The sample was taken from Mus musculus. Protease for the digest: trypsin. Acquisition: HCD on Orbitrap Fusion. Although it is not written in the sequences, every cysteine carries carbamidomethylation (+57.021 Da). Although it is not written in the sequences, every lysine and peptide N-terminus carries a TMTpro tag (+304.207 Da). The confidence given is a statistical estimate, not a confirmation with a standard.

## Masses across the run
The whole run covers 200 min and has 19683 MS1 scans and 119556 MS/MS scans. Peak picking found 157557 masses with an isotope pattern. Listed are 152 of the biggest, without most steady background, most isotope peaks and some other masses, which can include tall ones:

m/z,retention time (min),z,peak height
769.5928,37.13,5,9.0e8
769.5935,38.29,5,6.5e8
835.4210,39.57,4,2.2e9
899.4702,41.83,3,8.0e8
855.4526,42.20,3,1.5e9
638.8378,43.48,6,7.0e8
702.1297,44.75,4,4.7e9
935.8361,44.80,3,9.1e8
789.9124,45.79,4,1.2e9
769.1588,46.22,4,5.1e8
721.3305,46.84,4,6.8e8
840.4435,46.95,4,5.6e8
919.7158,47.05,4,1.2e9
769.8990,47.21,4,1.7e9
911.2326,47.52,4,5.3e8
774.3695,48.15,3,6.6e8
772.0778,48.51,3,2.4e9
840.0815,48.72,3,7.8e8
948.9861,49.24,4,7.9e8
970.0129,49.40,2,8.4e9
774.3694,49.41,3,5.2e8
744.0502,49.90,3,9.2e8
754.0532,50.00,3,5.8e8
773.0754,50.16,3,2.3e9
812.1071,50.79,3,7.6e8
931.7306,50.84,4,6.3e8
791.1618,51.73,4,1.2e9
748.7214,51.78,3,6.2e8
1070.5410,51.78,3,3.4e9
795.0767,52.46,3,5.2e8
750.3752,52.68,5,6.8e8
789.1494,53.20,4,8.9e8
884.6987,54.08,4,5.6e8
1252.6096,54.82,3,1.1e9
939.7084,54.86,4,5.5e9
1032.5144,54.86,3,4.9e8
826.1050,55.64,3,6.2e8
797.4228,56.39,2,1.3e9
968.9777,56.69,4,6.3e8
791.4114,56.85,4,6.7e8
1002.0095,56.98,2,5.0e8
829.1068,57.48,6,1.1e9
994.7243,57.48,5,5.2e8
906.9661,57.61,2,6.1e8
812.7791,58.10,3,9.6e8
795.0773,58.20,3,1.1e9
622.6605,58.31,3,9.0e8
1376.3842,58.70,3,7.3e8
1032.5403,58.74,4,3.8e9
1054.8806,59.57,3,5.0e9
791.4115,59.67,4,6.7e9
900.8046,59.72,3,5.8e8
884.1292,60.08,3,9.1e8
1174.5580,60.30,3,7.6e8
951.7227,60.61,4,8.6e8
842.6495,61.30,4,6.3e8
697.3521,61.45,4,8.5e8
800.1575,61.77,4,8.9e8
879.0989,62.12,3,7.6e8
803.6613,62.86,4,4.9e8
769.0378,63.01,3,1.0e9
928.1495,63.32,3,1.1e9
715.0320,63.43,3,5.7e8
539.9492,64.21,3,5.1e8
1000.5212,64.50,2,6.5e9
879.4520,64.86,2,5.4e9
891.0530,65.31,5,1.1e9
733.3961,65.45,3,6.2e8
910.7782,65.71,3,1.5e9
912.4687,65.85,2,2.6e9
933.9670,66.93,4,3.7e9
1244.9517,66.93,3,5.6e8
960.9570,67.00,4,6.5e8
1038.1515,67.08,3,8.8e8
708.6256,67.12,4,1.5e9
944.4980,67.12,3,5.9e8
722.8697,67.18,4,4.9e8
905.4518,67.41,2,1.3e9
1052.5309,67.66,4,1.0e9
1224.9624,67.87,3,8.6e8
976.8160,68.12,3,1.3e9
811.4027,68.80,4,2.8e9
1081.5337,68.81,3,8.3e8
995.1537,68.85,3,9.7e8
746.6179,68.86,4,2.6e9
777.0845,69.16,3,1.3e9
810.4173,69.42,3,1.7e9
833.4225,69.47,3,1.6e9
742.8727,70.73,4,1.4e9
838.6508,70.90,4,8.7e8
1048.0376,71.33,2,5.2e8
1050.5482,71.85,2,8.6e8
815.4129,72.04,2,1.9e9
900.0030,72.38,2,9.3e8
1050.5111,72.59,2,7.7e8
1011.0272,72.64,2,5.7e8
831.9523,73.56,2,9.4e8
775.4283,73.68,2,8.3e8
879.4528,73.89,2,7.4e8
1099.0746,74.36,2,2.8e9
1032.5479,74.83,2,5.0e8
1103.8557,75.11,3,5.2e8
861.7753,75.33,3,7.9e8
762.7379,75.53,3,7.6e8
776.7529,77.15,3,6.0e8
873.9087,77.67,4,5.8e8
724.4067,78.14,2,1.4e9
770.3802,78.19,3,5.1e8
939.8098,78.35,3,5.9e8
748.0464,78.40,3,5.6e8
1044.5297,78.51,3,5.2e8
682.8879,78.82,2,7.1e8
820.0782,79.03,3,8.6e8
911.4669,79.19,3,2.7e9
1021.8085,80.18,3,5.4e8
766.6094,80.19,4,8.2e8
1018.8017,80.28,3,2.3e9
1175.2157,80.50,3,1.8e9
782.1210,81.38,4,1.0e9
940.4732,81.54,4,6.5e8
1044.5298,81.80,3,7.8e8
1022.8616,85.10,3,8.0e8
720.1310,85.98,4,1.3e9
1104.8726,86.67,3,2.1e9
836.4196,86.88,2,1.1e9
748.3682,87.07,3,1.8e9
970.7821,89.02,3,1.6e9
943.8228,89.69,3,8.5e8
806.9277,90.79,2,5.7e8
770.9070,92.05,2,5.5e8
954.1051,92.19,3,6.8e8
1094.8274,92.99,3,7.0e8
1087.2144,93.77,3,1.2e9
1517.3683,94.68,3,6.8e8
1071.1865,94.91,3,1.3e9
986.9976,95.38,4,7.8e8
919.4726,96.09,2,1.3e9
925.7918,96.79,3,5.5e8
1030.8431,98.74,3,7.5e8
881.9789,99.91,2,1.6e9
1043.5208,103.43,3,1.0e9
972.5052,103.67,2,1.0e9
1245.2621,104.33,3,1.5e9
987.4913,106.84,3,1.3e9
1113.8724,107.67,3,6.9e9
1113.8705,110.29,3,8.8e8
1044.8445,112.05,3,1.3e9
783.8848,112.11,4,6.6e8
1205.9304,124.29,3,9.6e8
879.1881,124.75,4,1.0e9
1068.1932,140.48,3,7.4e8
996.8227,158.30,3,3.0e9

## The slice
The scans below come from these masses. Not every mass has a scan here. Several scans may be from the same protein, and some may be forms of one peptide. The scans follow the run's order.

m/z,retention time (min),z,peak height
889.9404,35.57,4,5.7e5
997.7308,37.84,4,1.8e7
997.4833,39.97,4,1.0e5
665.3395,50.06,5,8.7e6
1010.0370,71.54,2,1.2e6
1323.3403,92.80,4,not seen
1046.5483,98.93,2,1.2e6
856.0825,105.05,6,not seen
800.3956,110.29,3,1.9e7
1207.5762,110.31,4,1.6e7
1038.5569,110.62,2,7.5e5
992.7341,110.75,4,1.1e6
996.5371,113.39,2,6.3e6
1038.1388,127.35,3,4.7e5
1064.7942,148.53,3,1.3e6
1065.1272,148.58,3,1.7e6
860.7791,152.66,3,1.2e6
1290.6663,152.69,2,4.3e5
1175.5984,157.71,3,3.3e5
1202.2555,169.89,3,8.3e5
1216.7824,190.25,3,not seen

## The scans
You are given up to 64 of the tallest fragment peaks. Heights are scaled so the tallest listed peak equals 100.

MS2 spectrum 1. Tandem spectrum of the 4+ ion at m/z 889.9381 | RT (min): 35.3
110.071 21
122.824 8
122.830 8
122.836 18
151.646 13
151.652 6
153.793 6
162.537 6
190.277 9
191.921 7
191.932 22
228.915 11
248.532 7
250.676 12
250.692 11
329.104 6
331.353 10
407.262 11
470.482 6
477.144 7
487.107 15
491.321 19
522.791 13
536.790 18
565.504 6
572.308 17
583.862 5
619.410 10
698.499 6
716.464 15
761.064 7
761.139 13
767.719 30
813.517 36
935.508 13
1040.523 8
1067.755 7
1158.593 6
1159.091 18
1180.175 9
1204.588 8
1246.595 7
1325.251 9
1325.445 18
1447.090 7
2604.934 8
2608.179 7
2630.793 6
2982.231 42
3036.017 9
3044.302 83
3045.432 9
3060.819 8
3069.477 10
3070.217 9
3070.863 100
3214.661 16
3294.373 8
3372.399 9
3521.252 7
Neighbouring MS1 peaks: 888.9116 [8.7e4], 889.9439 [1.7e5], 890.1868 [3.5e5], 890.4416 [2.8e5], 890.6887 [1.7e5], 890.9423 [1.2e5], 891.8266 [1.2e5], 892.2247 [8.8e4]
Peptide call: SVATGASGHAPAS(+79.97)PDAQSSENQATHPPPAK (0.60); SVATGASGHAPASPDAQS(+79.97)SENQATHPPPAK (0.10); SVATGASGHAPASPDAQSS(+79.97)ENQATHPPPAK (0.10); SVATGASGHAPASPDAQSSENQAT(+79.97)HPPPAK (0.05)
Same sequence; the site is what is uncertain.
Annotation (first sequence):
  619.41 y3
  716.46 y4
  813.52 y5
  407.26 y5^2
  491.32 b2
  935.51 b8
  536.79 b9^2
  572.31 b10^2
  1158.59 y20-H3PO4^2
  110.07 imm. H

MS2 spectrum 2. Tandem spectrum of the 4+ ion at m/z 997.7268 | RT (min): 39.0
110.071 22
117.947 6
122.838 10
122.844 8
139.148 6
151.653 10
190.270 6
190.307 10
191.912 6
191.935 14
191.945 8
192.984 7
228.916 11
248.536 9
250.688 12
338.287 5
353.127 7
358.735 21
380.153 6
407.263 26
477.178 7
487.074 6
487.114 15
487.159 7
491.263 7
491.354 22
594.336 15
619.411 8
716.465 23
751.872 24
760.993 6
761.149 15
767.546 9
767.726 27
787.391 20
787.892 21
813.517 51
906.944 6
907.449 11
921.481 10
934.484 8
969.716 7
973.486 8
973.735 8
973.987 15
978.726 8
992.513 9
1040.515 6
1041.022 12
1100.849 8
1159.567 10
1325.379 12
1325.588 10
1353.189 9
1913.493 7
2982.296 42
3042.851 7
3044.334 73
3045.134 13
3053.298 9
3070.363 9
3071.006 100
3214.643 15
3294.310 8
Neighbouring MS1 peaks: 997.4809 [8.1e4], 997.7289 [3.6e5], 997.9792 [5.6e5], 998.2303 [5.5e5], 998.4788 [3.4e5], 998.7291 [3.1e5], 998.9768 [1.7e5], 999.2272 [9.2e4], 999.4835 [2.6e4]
Peptide call: AAQCSVATGASGHAPAS(+79.97)PDAQSSENQATHPPPAK as its M+1 isotope (0.25); AAQCSVATGASGHAPASPDAQS(+79.97)SENQATHPPPAK as its M+1 isotope (0.15); AAQCSVATGASGHAPASPDAQSS(+79.97)ENQATHPPPAK as its M+1 isotope (0.10); none of these (0.50)
Same sequence; the site is what is uncertain.
Annotation (first sequence):
  619.41 y3
  716.47 y4
  358.74 y4^2
  813.52 y5
  407.26 y5^2
  921.48 b6
  992.51 b7
  751.87 b13^2
  787.39 b14^2
  110.07 imm. H
  787.89 b14^2 13C

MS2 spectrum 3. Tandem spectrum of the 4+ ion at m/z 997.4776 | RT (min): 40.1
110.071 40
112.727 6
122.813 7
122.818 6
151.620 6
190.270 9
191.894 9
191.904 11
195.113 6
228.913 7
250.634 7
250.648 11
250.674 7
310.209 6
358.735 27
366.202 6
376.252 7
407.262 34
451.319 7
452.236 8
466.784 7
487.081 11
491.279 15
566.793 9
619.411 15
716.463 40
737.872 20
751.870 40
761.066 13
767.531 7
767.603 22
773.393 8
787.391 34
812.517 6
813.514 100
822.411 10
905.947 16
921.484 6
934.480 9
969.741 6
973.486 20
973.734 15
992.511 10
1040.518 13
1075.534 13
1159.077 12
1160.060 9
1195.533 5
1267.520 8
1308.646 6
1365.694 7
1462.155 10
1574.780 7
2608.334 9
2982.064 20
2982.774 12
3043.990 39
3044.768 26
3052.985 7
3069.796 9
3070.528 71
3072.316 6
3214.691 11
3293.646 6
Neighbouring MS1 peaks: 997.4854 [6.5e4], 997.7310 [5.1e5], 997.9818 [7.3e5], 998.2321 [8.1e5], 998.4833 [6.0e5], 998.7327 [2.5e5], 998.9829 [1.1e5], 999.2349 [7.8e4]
Peptide call: AAQCSVATGASGHAPAS(+79.97)PDAQSSENQATHPPPAK (0.85); none of these (0.15)
Annotation:
  451.32 y1
  619.41 y3
  310.21 y3^2
  716.46 y4
  358.74 y4^2
  813.51 y5
  407.26 y5^2
  376.25 b1
  822.41 b5
  921.48 b6
  992.51 b7
  1308.65 b11
  751.87 b13^2
  787.39 b14^2
  905.95 b17-H3PO4^2
  1195.53 b22-NH3^2
  195.11 int. PP
  110.07 imm. H

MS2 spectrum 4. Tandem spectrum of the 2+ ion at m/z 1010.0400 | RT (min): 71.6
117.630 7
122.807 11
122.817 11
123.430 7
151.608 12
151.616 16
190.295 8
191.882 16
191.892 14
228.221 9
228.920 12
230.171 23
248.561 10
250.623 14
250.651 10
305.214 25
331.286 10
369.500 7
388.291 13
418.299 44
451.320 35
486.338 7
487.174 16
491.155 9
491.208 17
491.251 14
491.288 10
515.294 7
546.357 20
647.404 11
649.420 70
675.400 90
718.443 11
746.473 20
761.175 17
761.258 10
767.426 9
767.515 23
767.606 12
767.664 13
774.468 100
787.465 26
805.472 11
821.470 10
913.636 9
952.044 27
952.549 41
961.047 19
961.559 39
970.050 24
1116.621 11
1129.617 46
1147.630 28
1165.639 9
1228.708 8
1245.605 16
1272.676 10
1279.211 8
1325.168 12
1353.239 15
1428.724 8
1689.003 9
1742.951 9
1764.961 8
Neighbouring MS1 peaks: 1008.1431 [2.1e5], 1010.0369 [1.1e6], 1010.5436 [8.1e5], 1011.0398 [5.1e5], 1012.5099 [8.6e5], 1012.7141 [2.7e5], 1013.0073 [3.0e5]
Peptide call: LQEVPSASSS(+79.97)PTK (0.90); LQEVPSASS(+79.97)SPTK (0.05)
Same sequence; the site is what is uncertain.
Annotation (first sequence):
  451.32 y1
  649.42 y3
  1245.61 y9
  418.30 b1
  546.36 b2
  675.40 b3
  774.47 b4
  1116.62 b8
  718.44 y4-H3PO4
  805.47 y5-H3PO4
  1147.63 y9-H3PO4
  1272.68 b10-H3PO4
  647.40 a3
  746.47 a4
  961.05 prec-H3PO4^2
  305.21 intact tag

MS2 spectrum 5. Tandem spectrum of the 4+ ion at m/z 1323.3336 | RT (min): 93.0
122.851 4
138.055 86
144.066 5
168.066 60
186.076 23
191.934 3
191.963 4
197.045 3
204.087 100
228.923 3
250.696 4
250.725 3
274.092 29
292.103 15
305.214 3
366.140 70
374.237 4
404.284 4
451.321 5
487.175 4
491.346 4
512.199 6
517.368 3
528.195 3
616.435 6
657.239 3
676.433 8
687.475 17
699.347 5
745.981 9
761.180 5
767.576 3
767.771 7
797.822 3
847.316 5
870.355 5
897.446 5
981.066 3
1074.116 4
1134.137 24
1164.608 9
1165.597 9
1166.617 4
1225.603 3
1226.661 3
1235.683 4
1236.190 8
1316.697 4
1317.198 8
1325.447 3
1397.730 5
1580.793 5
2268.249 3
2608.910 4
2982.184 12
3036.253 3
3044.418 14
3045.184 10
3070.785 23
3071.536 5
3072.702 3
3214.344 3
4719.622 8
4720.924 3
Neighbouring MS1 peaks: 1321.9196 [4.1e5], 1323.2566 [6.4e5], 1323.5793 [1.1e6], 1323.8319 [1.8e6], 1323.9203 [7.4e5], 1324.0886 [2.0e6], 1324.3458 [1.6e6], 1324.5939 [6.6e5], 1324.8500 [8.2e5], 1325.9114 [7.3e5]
Peptide call: no peptide assigned

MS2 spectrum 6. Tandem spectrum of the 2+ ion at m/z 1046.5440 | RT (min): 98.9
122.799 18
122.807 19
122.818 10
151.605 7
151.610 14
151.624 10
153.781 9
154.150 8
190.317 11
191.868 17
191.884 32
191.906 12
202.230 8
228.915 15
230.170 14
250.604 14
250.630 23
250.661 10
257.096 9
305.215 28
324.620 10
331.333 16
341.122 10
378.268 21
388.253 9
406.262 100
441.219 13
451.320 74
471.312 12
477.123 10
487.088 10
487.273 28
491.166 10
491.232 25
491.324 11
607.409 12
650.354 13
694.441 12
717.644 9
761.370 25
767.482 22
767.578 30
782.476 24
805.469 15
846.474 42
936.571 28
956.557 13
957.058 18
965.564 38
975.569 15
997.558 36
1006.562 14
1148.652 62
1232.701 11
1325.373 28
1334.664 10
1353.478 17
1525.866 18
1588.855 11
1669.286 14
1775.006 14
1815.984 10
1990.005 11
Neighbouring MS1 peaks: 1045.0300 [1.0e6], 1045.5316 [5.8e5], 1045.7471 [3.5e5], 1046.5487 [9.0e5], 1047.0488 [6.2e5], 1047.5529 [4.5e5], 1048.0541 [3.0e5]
Peptide call: TPM(+15.99)IT(+79.97)PDLESGVK (0.99)
Annotation:
  451.32 y1
  607.41 y3
  694.44 y4
  936.57 y6
  1148.65 y8
  406.26 b1
  650.35 b3
  805.47 y5-H2O
  1588.86 y12-H3PO4
  846.47 b5-H3PO4
  1334.66 b9-CH4SO
  378.27 a1
  997.56 prec-H3PO4^2
  305.22 intact tag

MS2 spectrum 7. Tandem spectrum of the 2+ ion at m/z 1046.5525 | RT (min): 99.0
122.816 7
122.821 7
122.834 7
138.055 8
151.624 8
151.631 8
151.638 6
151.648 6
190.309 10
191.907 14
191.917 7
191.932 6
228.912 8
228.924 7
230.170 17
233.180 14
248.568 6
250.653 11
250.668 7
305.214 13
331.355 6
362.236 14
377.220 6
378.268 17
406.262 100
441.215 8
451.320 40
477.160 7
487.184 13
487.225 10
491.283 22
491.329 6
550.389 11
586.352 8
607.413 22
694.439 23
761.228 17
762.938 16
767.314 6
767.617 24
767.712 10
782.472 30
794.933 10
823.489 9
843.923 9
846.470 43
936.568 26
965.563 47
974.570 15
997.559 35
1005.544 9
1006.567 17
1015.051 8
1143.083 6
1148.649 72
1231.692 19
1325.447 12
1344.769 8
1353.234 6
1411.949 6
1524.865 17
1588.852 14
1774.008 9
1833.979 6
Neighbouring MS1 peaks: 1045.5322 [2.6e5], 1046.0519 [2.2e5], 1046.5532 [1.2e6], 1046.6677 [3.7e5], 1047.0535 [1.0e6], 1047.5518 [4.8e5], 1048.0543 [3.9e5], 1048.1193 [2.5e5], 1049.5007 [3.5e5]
Same precursor as scan 6 and at about the same time. The peaks in common include that scan's b1, y1, y3, y4, y6 and y8.
Peptide call: TPM(+15.99)IT(+79.97)PDLESGVK (0.99)
Annotation:
  451.32 y1
  550.39 y2
  607.41 y3
  694.44 y4
  823.49 y5
  936.57 y6
  1148.65 y8
  843.92 y12^2
  406.26 b1
  1231.69 y9-H3PO4
  1344.77 y10-H3PO4
  1588.85 y12-H3PO4
  794.93 y12-H3PO4^2
  586.35 b3-CH4SO
  846.47 b5-H3PO4
  378.27 a1
  997.56 prec-H3PO4^2
  305.21 intact tag

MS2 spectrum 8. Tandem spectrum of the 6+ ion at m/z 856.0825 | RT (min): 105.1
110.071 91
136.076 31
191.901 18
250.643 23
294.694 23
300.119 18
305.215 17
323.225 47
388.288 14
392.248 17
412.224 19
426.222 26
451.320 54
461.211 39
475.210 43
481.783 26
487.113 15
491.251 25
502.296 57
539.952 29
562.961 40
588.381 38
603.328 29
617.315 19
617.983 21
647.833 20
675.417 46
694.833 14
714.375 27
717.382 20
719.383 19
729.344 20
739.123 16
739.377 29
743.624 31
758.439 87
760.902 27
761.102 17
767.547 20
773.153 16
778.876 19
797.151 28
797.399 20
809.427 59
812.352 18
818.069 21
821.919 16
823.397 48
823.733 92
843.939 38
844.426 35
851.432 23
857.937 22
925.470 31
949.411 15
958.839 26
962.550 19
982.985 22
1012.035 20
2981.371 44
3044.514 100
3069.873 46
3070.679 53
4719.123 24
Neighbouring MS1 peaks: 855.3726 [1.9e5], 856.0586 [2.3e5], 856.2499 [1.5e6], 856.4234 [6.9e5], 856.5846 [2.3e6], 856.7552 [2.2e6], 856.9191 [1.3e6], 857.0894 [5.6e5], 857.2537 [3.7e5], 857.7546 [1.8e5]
Peptide call: no reliable match

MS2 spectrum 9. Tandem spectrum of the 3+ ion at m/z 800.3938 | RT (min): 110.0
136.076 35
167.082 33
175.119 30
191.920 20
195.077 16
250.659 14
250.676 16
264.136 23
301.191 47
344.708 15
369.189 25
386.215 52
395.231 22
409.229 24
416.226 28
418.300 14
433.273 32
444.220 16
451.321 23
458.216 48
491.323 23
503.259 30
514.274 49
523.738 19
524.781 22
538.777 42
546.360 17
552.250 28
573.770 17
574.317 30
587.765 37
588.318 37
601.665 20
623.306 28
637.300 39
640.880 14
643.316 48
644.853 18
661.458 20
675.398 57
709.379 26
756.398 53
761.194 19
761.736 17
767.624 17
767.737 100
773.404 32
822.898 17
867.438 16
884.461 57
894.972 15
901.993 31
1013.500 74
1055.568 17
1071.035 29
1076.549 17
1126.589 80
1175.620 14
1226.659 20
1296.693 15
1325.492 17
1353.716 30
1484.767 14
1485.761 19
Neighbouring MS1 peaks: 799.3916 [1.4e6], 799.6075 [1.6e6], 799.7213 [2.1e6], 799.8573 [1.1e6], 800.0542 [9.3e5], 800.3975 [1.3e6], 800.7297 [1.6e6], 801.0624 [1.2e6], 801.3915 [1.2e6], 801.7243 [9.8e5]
Peptide call: RAS(+79.97)SEMGAVLEQLEQPNR (0.95); RASS(+79.97)EMGAVLEQLEQPNR (0.05)
Same sequence; the site is what is uncertain.
Annotation (first sequence):
  175.12 y1
  386.22 y3
  514.27 y4
  643.32 y5
  756.40 y6
  884.46 y7
  1013.50 y8
  1126.59 y9
  1296.69 y11
  1353.72 y12
  1484.77 y13
  458.22 b5^2
  523.74 b6^2
  552.25 b7^2
  587.77 b8^2
  637.30 b9^2
  369.19 y3-NH3
  867.44 y7-NH3
  301.19 b3-H3PO4^2
  344.71 b4-H3PO4^2
  409.23 b5-H3PO4^2
  503.26 b7-H3PO4^2
  1076.55 b8-H3PO4
  538.78 b8-H3PO4^2
  1175.62 b9-H3PO4
  588.32 b9-H3PO4^2
  644.85 b10-H3PO4^2
  709.38 b11-H3PO4^2
  773.40 b12-H3PO4^2
  767.74 prec-H3PO4^3
  1485.76 y13 13C

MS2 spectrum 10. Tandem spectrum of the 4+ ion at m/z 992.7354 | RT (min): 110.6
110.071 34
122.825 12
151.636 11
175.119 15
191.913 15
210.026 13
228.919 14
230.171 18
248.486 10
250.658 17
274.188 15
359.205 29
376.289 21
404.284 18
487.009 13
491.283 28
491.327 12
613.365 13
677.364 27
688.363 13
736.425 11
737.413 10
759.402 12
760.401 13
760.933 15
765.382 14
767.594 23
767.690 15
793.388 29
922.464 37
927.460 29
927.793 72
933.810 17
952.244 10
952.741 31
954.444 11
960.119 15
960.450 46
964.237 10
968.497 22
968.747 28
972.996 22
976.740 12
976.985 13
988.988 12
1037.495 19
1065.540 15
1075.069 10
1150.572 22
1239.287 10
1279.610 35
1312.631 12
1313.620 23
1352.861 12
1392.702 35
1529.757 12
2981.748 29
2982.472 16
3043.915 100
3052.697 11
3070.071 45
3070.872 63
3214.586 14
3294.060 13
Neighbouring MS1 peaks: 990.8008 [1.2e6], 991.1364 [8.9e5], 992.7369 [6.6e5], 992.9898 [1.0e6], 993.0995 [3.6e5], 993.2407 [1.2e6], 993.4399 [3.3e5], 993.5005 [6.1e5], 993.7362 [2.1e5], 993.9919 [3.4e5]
Peptide call: VM(+15.99)GS(+79.97)PEKSDIYDVGAGQHLELDYASLEPSR (0.80); none of these (0.20)
Annotation:
  175.12 y1
  359.21 y3
  688.36 y6
  759.40 y7
  922.46 y8
  1037.50 y9
  1150.57 y10
  1279.61 y11
  1392.70 y12
  1529.76 y13
  765.38 y13^2
  404.28 b1
  677.36 b4-H3PO4
  2982.47 b22-CH4SO
  376.29 a1
  976.74 prec-CH4SO^4
  110.07 imm. H
  976.99 prec-CH4SO^4 13C

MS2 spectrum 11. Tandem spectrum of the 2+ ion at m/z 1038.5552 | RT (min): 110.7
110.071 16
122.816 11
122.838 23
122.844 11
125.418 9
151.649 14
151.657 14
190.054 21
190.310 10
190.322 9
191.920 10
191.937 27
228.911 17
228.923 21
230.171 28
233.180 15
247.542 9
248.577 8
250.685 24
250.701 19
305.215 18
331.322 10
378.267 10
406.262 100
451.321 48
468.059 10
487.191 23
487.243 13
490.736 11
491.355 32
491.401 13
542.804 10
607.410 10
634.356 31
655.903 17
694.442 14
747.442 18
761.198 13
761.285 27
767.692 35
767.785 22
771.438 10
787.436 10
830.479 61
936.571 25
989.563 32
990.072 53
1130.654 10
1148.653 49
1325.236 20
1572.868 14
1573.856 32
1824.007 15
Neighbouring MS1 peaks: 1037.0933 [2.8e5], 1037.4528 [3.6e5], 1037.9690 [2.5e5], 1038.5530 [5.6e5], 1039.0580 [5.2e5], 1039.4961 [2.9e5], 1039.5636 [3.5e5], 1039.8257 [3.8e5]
Relative to scan 6, the neutral mass is about 15.98 Da lighter. The peaks in common include that scan's b1, y1, y3, y4, y6 and y8.
Peptide call: TPMIT(+79.97)PDLESGVK (0.99)
Annotation:
  451.32 y1
  607.41 y3
  694.44 y4
  936.57 y6
  1148.65 y8
  406.26 b1
  634.36 b3
  747.44 b4
  1572.87 y12-H3PO4
  830.48 b5-H3PO4
  378.27 a1
  989.56 prec-H3PO4^2
  305.22 intact tag
  990.07 prec-H3PO4^2 13C

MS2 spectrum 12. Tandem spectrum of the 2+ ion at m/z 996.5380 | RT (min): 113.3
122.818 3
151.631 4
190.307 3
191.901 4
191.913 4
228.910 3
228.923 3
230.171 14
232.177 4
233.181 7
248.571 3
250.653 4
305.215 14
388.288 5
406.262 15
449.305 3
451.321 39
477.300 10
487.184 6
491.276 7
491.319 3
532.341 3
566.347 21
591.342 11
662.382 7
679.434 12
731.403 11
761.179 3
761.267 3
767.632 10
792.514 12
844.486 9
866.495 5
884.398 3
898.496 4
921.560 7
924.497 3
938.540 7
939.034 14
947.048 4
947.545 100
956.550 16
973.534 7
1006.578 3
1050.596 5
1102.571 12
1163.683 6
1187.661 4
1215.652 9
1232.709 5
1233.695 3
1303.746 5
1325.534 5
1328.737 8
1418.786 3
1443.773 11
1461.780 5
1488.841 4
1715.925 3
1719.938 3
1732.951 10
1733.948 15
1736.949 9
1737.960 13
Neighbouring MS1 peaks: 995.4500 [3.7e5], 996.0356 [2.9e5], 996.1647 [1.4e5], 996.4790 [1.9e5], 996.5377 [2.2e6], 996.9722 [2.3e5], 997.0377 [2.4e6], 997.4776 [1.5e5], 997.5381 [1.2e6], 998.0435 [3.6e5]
Peptide call: TANAS(+79.97)LEEIIDK (0.99)
Annotation:
  451.32 y1
  566.35 y2
  679.43 y3
  792.51 y4
  921.56 y5
  1050.60 y6
  1163.68 y7
  406.26 b1
  477.30 b2
  591.34 b3
  662.38 b4
  1232.71 y8-H3PO4
  1303.75 y9-H3PO4
  731.40 b5-H3PO4
  844.49 b6-H3PO4
  973.53 b7-H3PO4
  1102.57 b8-H3PO4
  1215.65 b9-H3PO4
  1328.74 b10-H3PO4
  1443.77 b11-H3PO4
  449.31 a2
  947.55 prec-H3PO4^2
  305.22 intact tag

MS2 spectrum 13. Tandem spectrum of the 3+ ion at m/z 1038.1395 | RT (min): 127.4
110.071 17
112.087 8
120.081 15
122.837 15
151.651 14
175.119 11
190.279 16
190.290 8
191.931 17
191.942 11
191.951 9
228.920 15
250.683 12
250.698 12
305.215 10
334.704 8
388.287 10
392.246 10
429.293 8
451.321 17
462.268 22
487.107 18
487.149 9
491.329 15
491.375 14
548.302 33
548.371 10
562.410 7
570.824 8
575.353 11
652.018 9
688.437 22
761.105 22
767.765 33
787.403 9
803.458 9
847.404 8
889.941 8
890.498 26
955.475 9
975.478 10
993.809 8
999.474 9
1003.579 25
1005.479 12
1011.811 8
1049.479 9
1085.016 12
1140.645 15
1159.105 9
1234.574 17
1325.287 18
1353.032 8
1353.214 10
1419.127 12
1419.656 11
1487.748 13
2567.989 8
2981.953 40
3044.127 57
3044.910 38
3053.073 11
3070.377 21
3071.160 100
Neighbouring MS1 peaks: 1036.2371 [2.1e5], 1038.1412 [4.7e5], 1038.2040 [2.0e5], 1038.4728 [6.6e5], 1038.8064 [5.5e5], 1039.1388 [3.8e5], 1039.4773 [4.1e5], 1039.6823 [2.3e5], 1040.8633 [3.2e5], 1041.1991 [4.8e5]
Peptide call: SSS(+79.97)PSDSDTSGFSSGSDHLSDLISSLR (0.70); SS(+79.97)SPSDSDTSGFSSGSDHLSDLISSLR (0.15); SSSPS(+79.97)DSDTSGFSSGSDHLSDLISSLR (0.05)
Same sequence; the site is what is uncertain.
Annotation (first sequence):
  175.12 y1
  462.27 y4
  575.35 y5
  688.44 y6
  803.46 y7
  890.50 y8
  1003.58 y9
  1140.65 y10
  570.82 y10^2
  787.40 y15^2
  392.25 b1
  548.30 b3-H3PO4
  1049.48 b8-H3PO4
  1005.48 prec-H3PO4^3
  110.07 imm. H
  112.09 imm. R-NH3
  120.08 imm. F
  305.22 intact tag

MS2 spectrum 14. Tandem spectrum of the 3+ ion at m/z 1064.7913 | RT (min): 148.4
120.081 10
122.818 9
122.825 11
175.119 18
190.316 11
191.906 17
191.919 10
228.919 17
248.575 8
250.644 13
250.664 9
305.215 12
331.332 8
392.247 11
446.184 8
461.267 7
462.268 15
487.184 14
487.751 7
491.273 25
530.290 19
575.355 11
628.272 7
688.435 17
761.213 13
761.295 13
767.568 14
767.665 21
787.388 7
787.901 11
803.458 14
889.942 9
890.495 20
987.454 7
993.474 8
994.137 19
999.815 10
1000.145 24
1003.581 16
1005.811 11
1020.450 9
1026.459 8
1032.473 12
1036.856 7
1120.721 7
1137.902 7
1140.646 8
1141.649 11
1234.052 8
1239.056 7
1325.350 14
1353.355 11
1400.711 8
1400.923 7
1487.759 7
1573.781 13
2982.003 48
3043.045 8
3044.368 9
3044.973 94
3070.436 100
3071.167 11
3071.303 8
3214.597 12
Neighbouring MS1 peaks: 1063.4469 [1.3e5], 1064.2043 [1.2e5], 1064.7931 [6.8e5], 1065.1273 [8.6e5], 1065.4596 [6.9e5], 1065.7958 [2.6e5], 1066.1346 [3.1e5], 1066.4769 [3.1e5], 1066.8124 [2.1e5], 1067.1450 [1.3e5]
Peptide call: SS(+79.97)S(+79.97)PSDSDTSGFSSGSDHLSDLISSLR (0.75); none of these (0.25)
Annotation:
  175.12 y1
  462.27 y4
  575.36 y5
  688.44 y6
  803.46 y7
  890.50 y8
  1003.58 y9
  1140.65 y10
  1573.78 y15
  787.39 y15^2
  1234.05 y24^2
  392.25 b1
  1032.47 y20-NH3^2
  461.27 b2-H3PO4
  628.27 b3-H3PO4
  120.08 imm. F
  305.22 intact tag
  1141.65 y10 13C

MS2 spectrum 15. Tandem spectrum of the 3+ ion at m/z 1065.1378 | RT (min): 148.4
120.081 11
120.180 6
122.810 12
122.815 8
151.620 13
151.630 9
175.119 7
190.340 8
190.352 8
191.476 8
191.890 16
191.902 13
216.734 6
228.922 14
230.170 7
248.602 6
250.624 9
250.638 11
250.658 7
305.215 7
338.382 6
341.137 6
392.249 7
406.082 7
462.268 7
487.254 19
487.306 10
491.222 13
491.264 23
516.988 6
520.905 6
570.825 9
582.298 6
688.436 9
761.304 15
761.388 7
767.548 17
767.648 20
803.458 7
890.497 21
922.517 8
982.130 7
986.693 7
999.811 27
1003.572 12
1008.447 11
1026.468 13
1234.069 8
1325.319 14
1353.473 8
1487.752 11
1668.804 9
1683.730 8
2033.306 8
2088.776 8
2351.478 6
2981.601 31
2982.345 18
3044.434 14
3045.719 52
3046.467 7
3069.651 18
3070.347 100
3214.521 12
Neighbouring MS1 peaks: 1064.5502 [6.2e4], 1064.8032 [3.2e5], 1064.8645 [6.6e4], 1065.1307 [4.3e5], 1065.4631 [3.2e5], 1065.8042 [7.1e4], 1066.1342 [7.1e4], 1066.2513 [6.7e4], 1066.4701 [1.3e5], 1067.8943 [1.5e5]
Peptide call: SS(+79.97)S(+79.97)PSDSDTSGFSSGSDHLSDLISSLR as its M+1 isotope (0.35); SSS(+79.97)PSDS(+79.97)DTSGFSSGSDHLSDLISSLR as its M+1 isotope (0.10); SSS(+79.97)PS(+79.97)DSDTSGFSSGSDHLSDLISSLR as its M+1 isotope (0.10); none of these (0.45)
Same sequence; the site is what is uncertain.
Annotation (first sequence):
  175.12 y1
  462.27 y4
  688.44 y6
  803.46 y7
  890.50 y8
  1003.57 y9
  570.83 y10^2
  1234.07 y24^2
  392.25 b1
  120.08 imm. F
  305.22 intact tag

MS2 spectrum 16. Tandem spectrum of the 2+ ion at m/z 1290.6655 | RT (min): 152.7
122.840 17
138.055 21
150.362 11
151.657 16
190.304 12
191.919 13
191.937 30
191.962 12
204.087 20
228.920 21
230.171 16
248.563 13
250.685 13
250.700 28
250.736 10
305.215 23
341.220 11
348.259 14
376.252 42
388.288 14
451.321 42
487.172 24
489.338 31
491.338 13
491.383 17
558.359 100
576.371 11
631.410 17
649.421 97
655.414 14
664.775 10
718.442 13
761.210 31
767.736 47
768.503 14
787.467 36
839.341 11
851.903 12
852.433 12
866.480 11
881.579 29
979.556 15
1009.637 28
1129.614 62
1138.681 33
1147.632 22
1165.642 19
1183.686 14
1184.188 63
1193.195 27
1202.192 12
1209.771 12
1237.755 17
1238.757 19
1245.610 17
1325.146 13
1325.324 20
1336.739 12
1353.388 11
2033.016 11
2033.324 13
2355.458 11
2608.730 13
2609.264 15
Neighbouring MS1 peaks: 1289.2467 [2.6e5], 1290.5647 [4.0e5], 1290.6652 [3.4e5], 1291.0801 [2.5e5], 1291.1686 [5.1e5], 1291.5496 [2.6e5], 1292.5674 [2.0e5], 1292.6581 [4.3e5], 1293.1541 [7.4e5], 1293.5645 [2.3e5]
Against scan 4, the neutral mass is about 561.25 Da heavier. Recurring here: scan 4's y1, y3 and y9. Moved by the same mass: that scan's b1 to 979.56 (b6 here).
Peptide call: ALS(+79.97)PLLQEVPSASSS(+79.97)PTK (0.95)
Annotation:
  451.32 y1
  649.42 y3
  1245.61 y9
  376.25 b1
  489.34 b2
  866.48 b5
  979.56 b6
  631.41 y3-H2O
  718.44 y4-H3PO4
  1147.63 y9-H3PO4
  558.36 b3-H3PO4
  655.41 b4-H3PO4
  768.50 b5-H3PO4
  881.58 b6-H3PO4
  1009.64 b7-H3PO4
  1138.68 b8-H3PO4
  1237.76 b9-H3PO4
  348.26 a1
  305.22 intact tag
  1238.76 b9-H3PO4 13C

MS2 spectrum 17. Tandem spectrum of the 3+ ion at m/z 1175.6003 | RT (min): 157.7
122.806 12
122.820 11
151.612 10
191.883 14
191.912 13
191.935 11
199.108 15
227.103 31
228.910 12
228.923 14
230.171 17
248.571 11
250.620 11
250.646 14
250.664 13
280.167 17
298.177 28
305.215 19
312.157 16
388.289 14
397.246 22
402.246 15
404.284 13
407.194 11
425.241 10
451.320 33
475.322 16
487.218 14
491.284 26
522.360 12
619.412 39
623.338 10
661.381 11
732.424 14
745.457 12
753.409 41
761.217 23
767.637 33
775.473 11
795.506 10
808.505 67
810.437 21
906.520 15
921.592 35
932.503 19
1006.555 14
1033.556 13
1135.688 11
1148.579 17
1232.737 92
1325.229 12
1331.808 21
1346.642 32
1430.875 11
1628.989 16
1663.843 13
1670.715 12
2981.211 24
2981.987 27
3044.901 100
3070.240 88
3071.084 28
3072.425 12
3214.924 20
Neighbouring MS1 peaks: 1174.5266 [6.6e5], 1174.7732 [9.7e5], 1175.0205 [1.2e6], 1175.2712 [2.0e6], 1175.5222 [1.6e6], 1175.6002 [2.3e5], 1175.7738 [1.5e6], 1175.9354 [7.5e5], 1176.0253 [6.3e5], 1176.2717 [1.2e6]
Peptide call: VAGEAAETDS(+79.97)EPEPEPTVVPVDLPPLVVQR (0.98)
Annotation:
  402.25 y3
  808.51 y7
  921.59 y8
  1135.69 y10
  1232.74 y11
  1331.81 y12
  1430.88 y13
  1628.99 y15
  404.28 b1
  475.32 b2
  661.38 b4
  732.42 b5
  932.50 b7
  1033.56 b8
  1148.58 b9
  1670.72 b13
  1346.64 b11-H3PO4
  280.17 int. PTV-H2O
  298.18 int. PTV
  312.16 int. PVD
  397.25 int. PTVV
  425.24 int. PVDL
  623.34 int. PEPTVV
  305.22 intact tag

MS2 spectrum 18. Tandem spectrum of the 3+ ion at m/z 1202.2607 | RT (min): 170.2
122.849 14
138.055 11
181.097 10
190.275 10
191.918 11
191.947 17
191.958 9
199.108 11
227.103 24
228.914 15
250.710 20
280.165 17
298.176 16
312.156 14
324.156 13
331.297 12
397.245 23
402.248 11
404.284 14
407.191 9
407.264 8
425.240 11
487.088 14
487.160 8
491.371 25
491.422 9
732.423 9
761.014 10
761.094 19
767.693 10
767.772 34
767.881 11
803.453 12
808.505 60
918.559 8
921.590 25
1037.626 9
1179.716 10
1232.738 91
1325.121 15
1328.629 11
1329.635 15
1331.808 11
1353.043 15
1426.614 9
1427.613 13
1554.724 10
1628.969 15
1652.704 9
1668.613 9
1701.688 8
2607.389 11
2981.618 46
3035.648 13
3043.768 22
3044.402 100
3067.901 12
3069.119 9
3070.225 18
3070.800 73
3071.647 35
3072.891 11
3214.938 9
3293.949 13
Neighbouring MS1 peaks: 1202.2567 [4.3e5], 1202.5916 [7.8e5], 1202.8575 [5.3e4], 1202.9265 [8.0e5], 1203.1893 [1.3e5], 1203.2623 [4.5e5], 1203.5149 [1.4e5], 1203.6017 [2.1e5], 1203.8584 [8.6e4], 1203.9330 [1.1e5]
Against scan 17, the neutral mass is about 79.98 Da heavier. Recurring here: scan 17's b1, b5, y3, y7, y8, y11, y12 and y15.
Peptide call: VAGEAAET(+79.97)DS(+79.97)EPEPEPTVVPVDLPPLVVQR (0.90)
Annotation:
  402.25 y3
  808.51 y7
  921.59 y8
  1232.74 y11
  1331.81 y12
  1628.97 y15
  404.28 b1
  732.42 b5
  803.45 b6
  1426.61 b11-H3PO4
  1652.70 b13-H3PO4
  280.17 int. PTV-H2O
  298.18 int. PTV
  312.16 int. PVD
  324.16 int. PEP
  397.25 int. PTVV
  407.26 int. PPLV
  425.24 int. PVDL
  1427.61 b11-H3PO4 13C

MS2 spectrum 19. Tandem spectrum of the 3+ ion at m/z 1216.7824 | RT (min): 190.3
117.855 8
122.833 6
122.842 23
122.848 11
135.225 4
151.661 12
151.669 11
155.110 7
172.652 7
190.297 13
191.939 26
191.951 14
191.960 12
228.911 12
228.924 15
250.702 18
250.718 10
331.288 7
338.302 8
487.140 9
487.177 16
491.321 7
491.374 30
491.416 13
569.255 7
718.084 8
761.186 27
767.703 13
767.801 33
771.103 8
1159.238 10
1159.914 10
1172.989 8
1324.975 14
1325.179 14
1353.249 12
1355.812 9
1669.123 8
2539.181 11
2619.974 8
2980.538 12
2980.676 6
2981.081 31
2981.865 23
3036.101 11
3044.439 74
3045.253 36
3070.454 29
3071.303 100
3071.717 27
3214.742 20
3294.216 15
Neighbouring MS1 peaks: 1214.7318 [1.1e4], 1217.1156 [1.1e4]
Peptide call: no peptide assigned

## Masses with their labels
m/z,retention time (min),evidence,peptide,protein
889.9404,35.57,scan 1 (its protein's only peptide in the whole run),SVATGASGHAPAS(+79.97)PDAQSSENQATHPPPAK (site uncertain),Kctd18 (rests on one peptide)
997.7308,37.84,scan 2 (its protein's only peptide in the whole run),AAQCSVATGASGHAPAS(+79.97)PDAQSSENQATHPPPAK as its M+1 isotope (only a guess),"Kctd18, if the peptide is right (rests on one peptide)"
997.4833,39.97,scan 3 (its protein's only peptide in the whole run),AAQCSVATGASGHAPAS(+79.97)PDAQSSENQATHPPPAK,Kctd18 (rests on one peptide)
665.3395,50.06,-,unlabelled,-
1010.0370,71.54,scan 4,LQEVPSASSS(+79.97)PTK (site uncertain),Pcdh17
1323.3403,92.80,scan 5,unlabelled,-
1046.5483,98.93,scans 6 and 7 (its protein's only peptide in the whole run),TPM(+15.99)IT(+79.97)PDLESGVK,Plxna4 (rests on one peptide)
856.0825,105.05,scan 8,unlabelled,-
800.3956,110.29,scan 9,RAS(+79.97)SEMGAVLEQLEQPNR (site uncertain),Pcdh17
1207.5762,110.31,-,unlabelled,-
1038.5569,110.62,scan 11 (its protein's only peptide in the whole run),TPMIT(+79.97)PDLESGVK,Plxna4 (rests on one peptide)
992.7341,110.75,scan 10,VM(+15.99)GS(+79.97)PEKSDIYDVGAGQHLELDYASLEPSR (uncertain),"Vps13c, if the peptide is right"
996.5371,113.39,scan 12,TANAS(+79.97)LEEIIDK,Vps13c
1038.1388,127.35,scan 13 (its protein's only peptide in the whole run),SSS(+79.97)PSDSDTSGFSSGSDHLSDLISSLR (site uncertain),Cpeb1 (rests on one peptide)
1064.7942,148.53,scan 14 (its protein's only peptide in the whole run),SS(+79.97)S(+79.97)PSDSDTSGFSSGSDHLSDLISSLR (uncertain),"Cpeb1, if the peptide is right (rests on one peptide)"
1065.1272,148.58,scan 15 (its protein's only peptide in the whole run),SS(+79.97)S(+79.97)PSDSDTSGFSSGSDHLSDLISSLR as its M+1 isotope (only a guess),"Cpeb1, if the peptide is right (rests on one peptide)"
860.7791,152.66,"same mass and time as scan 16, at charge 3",ALS(+79.97)PLLQEVPSASSS(+79.97)PTK,Pcdh17
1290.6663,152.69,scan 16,ALS(+79.97)PLLQEVPSASSS(+79.97)PTK,Pcdh17
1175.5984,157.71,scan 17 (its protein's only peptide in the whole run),VAGEAAETDS(+79.97)EPEPEPTVVPVDLPPLVVQR,Bloc1s3 (rests on one peptide)
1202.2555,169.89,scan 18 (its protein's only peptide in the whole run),VAGEAAET(+79.97)DS(+79.97)EPEPEPTVVPVDLPPLVVQR,Bloc1s3 (rests on one peptide)
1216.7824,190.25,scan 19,unlabelled,-

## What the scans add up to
- Scans 1 and 3: 2 peptides of Potassium channel tetramerisation domain containing 18 (Kctd18, E0CZ26). These scans cover residues 333-366 of its 429 residues. Scan 2 may belong here too.
- Scans 4, 9 and 16: 3 peptides of Protocadherin 17 (Pcdh17, Q5HZI5). These scans cover residues 1022-1039 and 1107-1124 of its 1157 residues.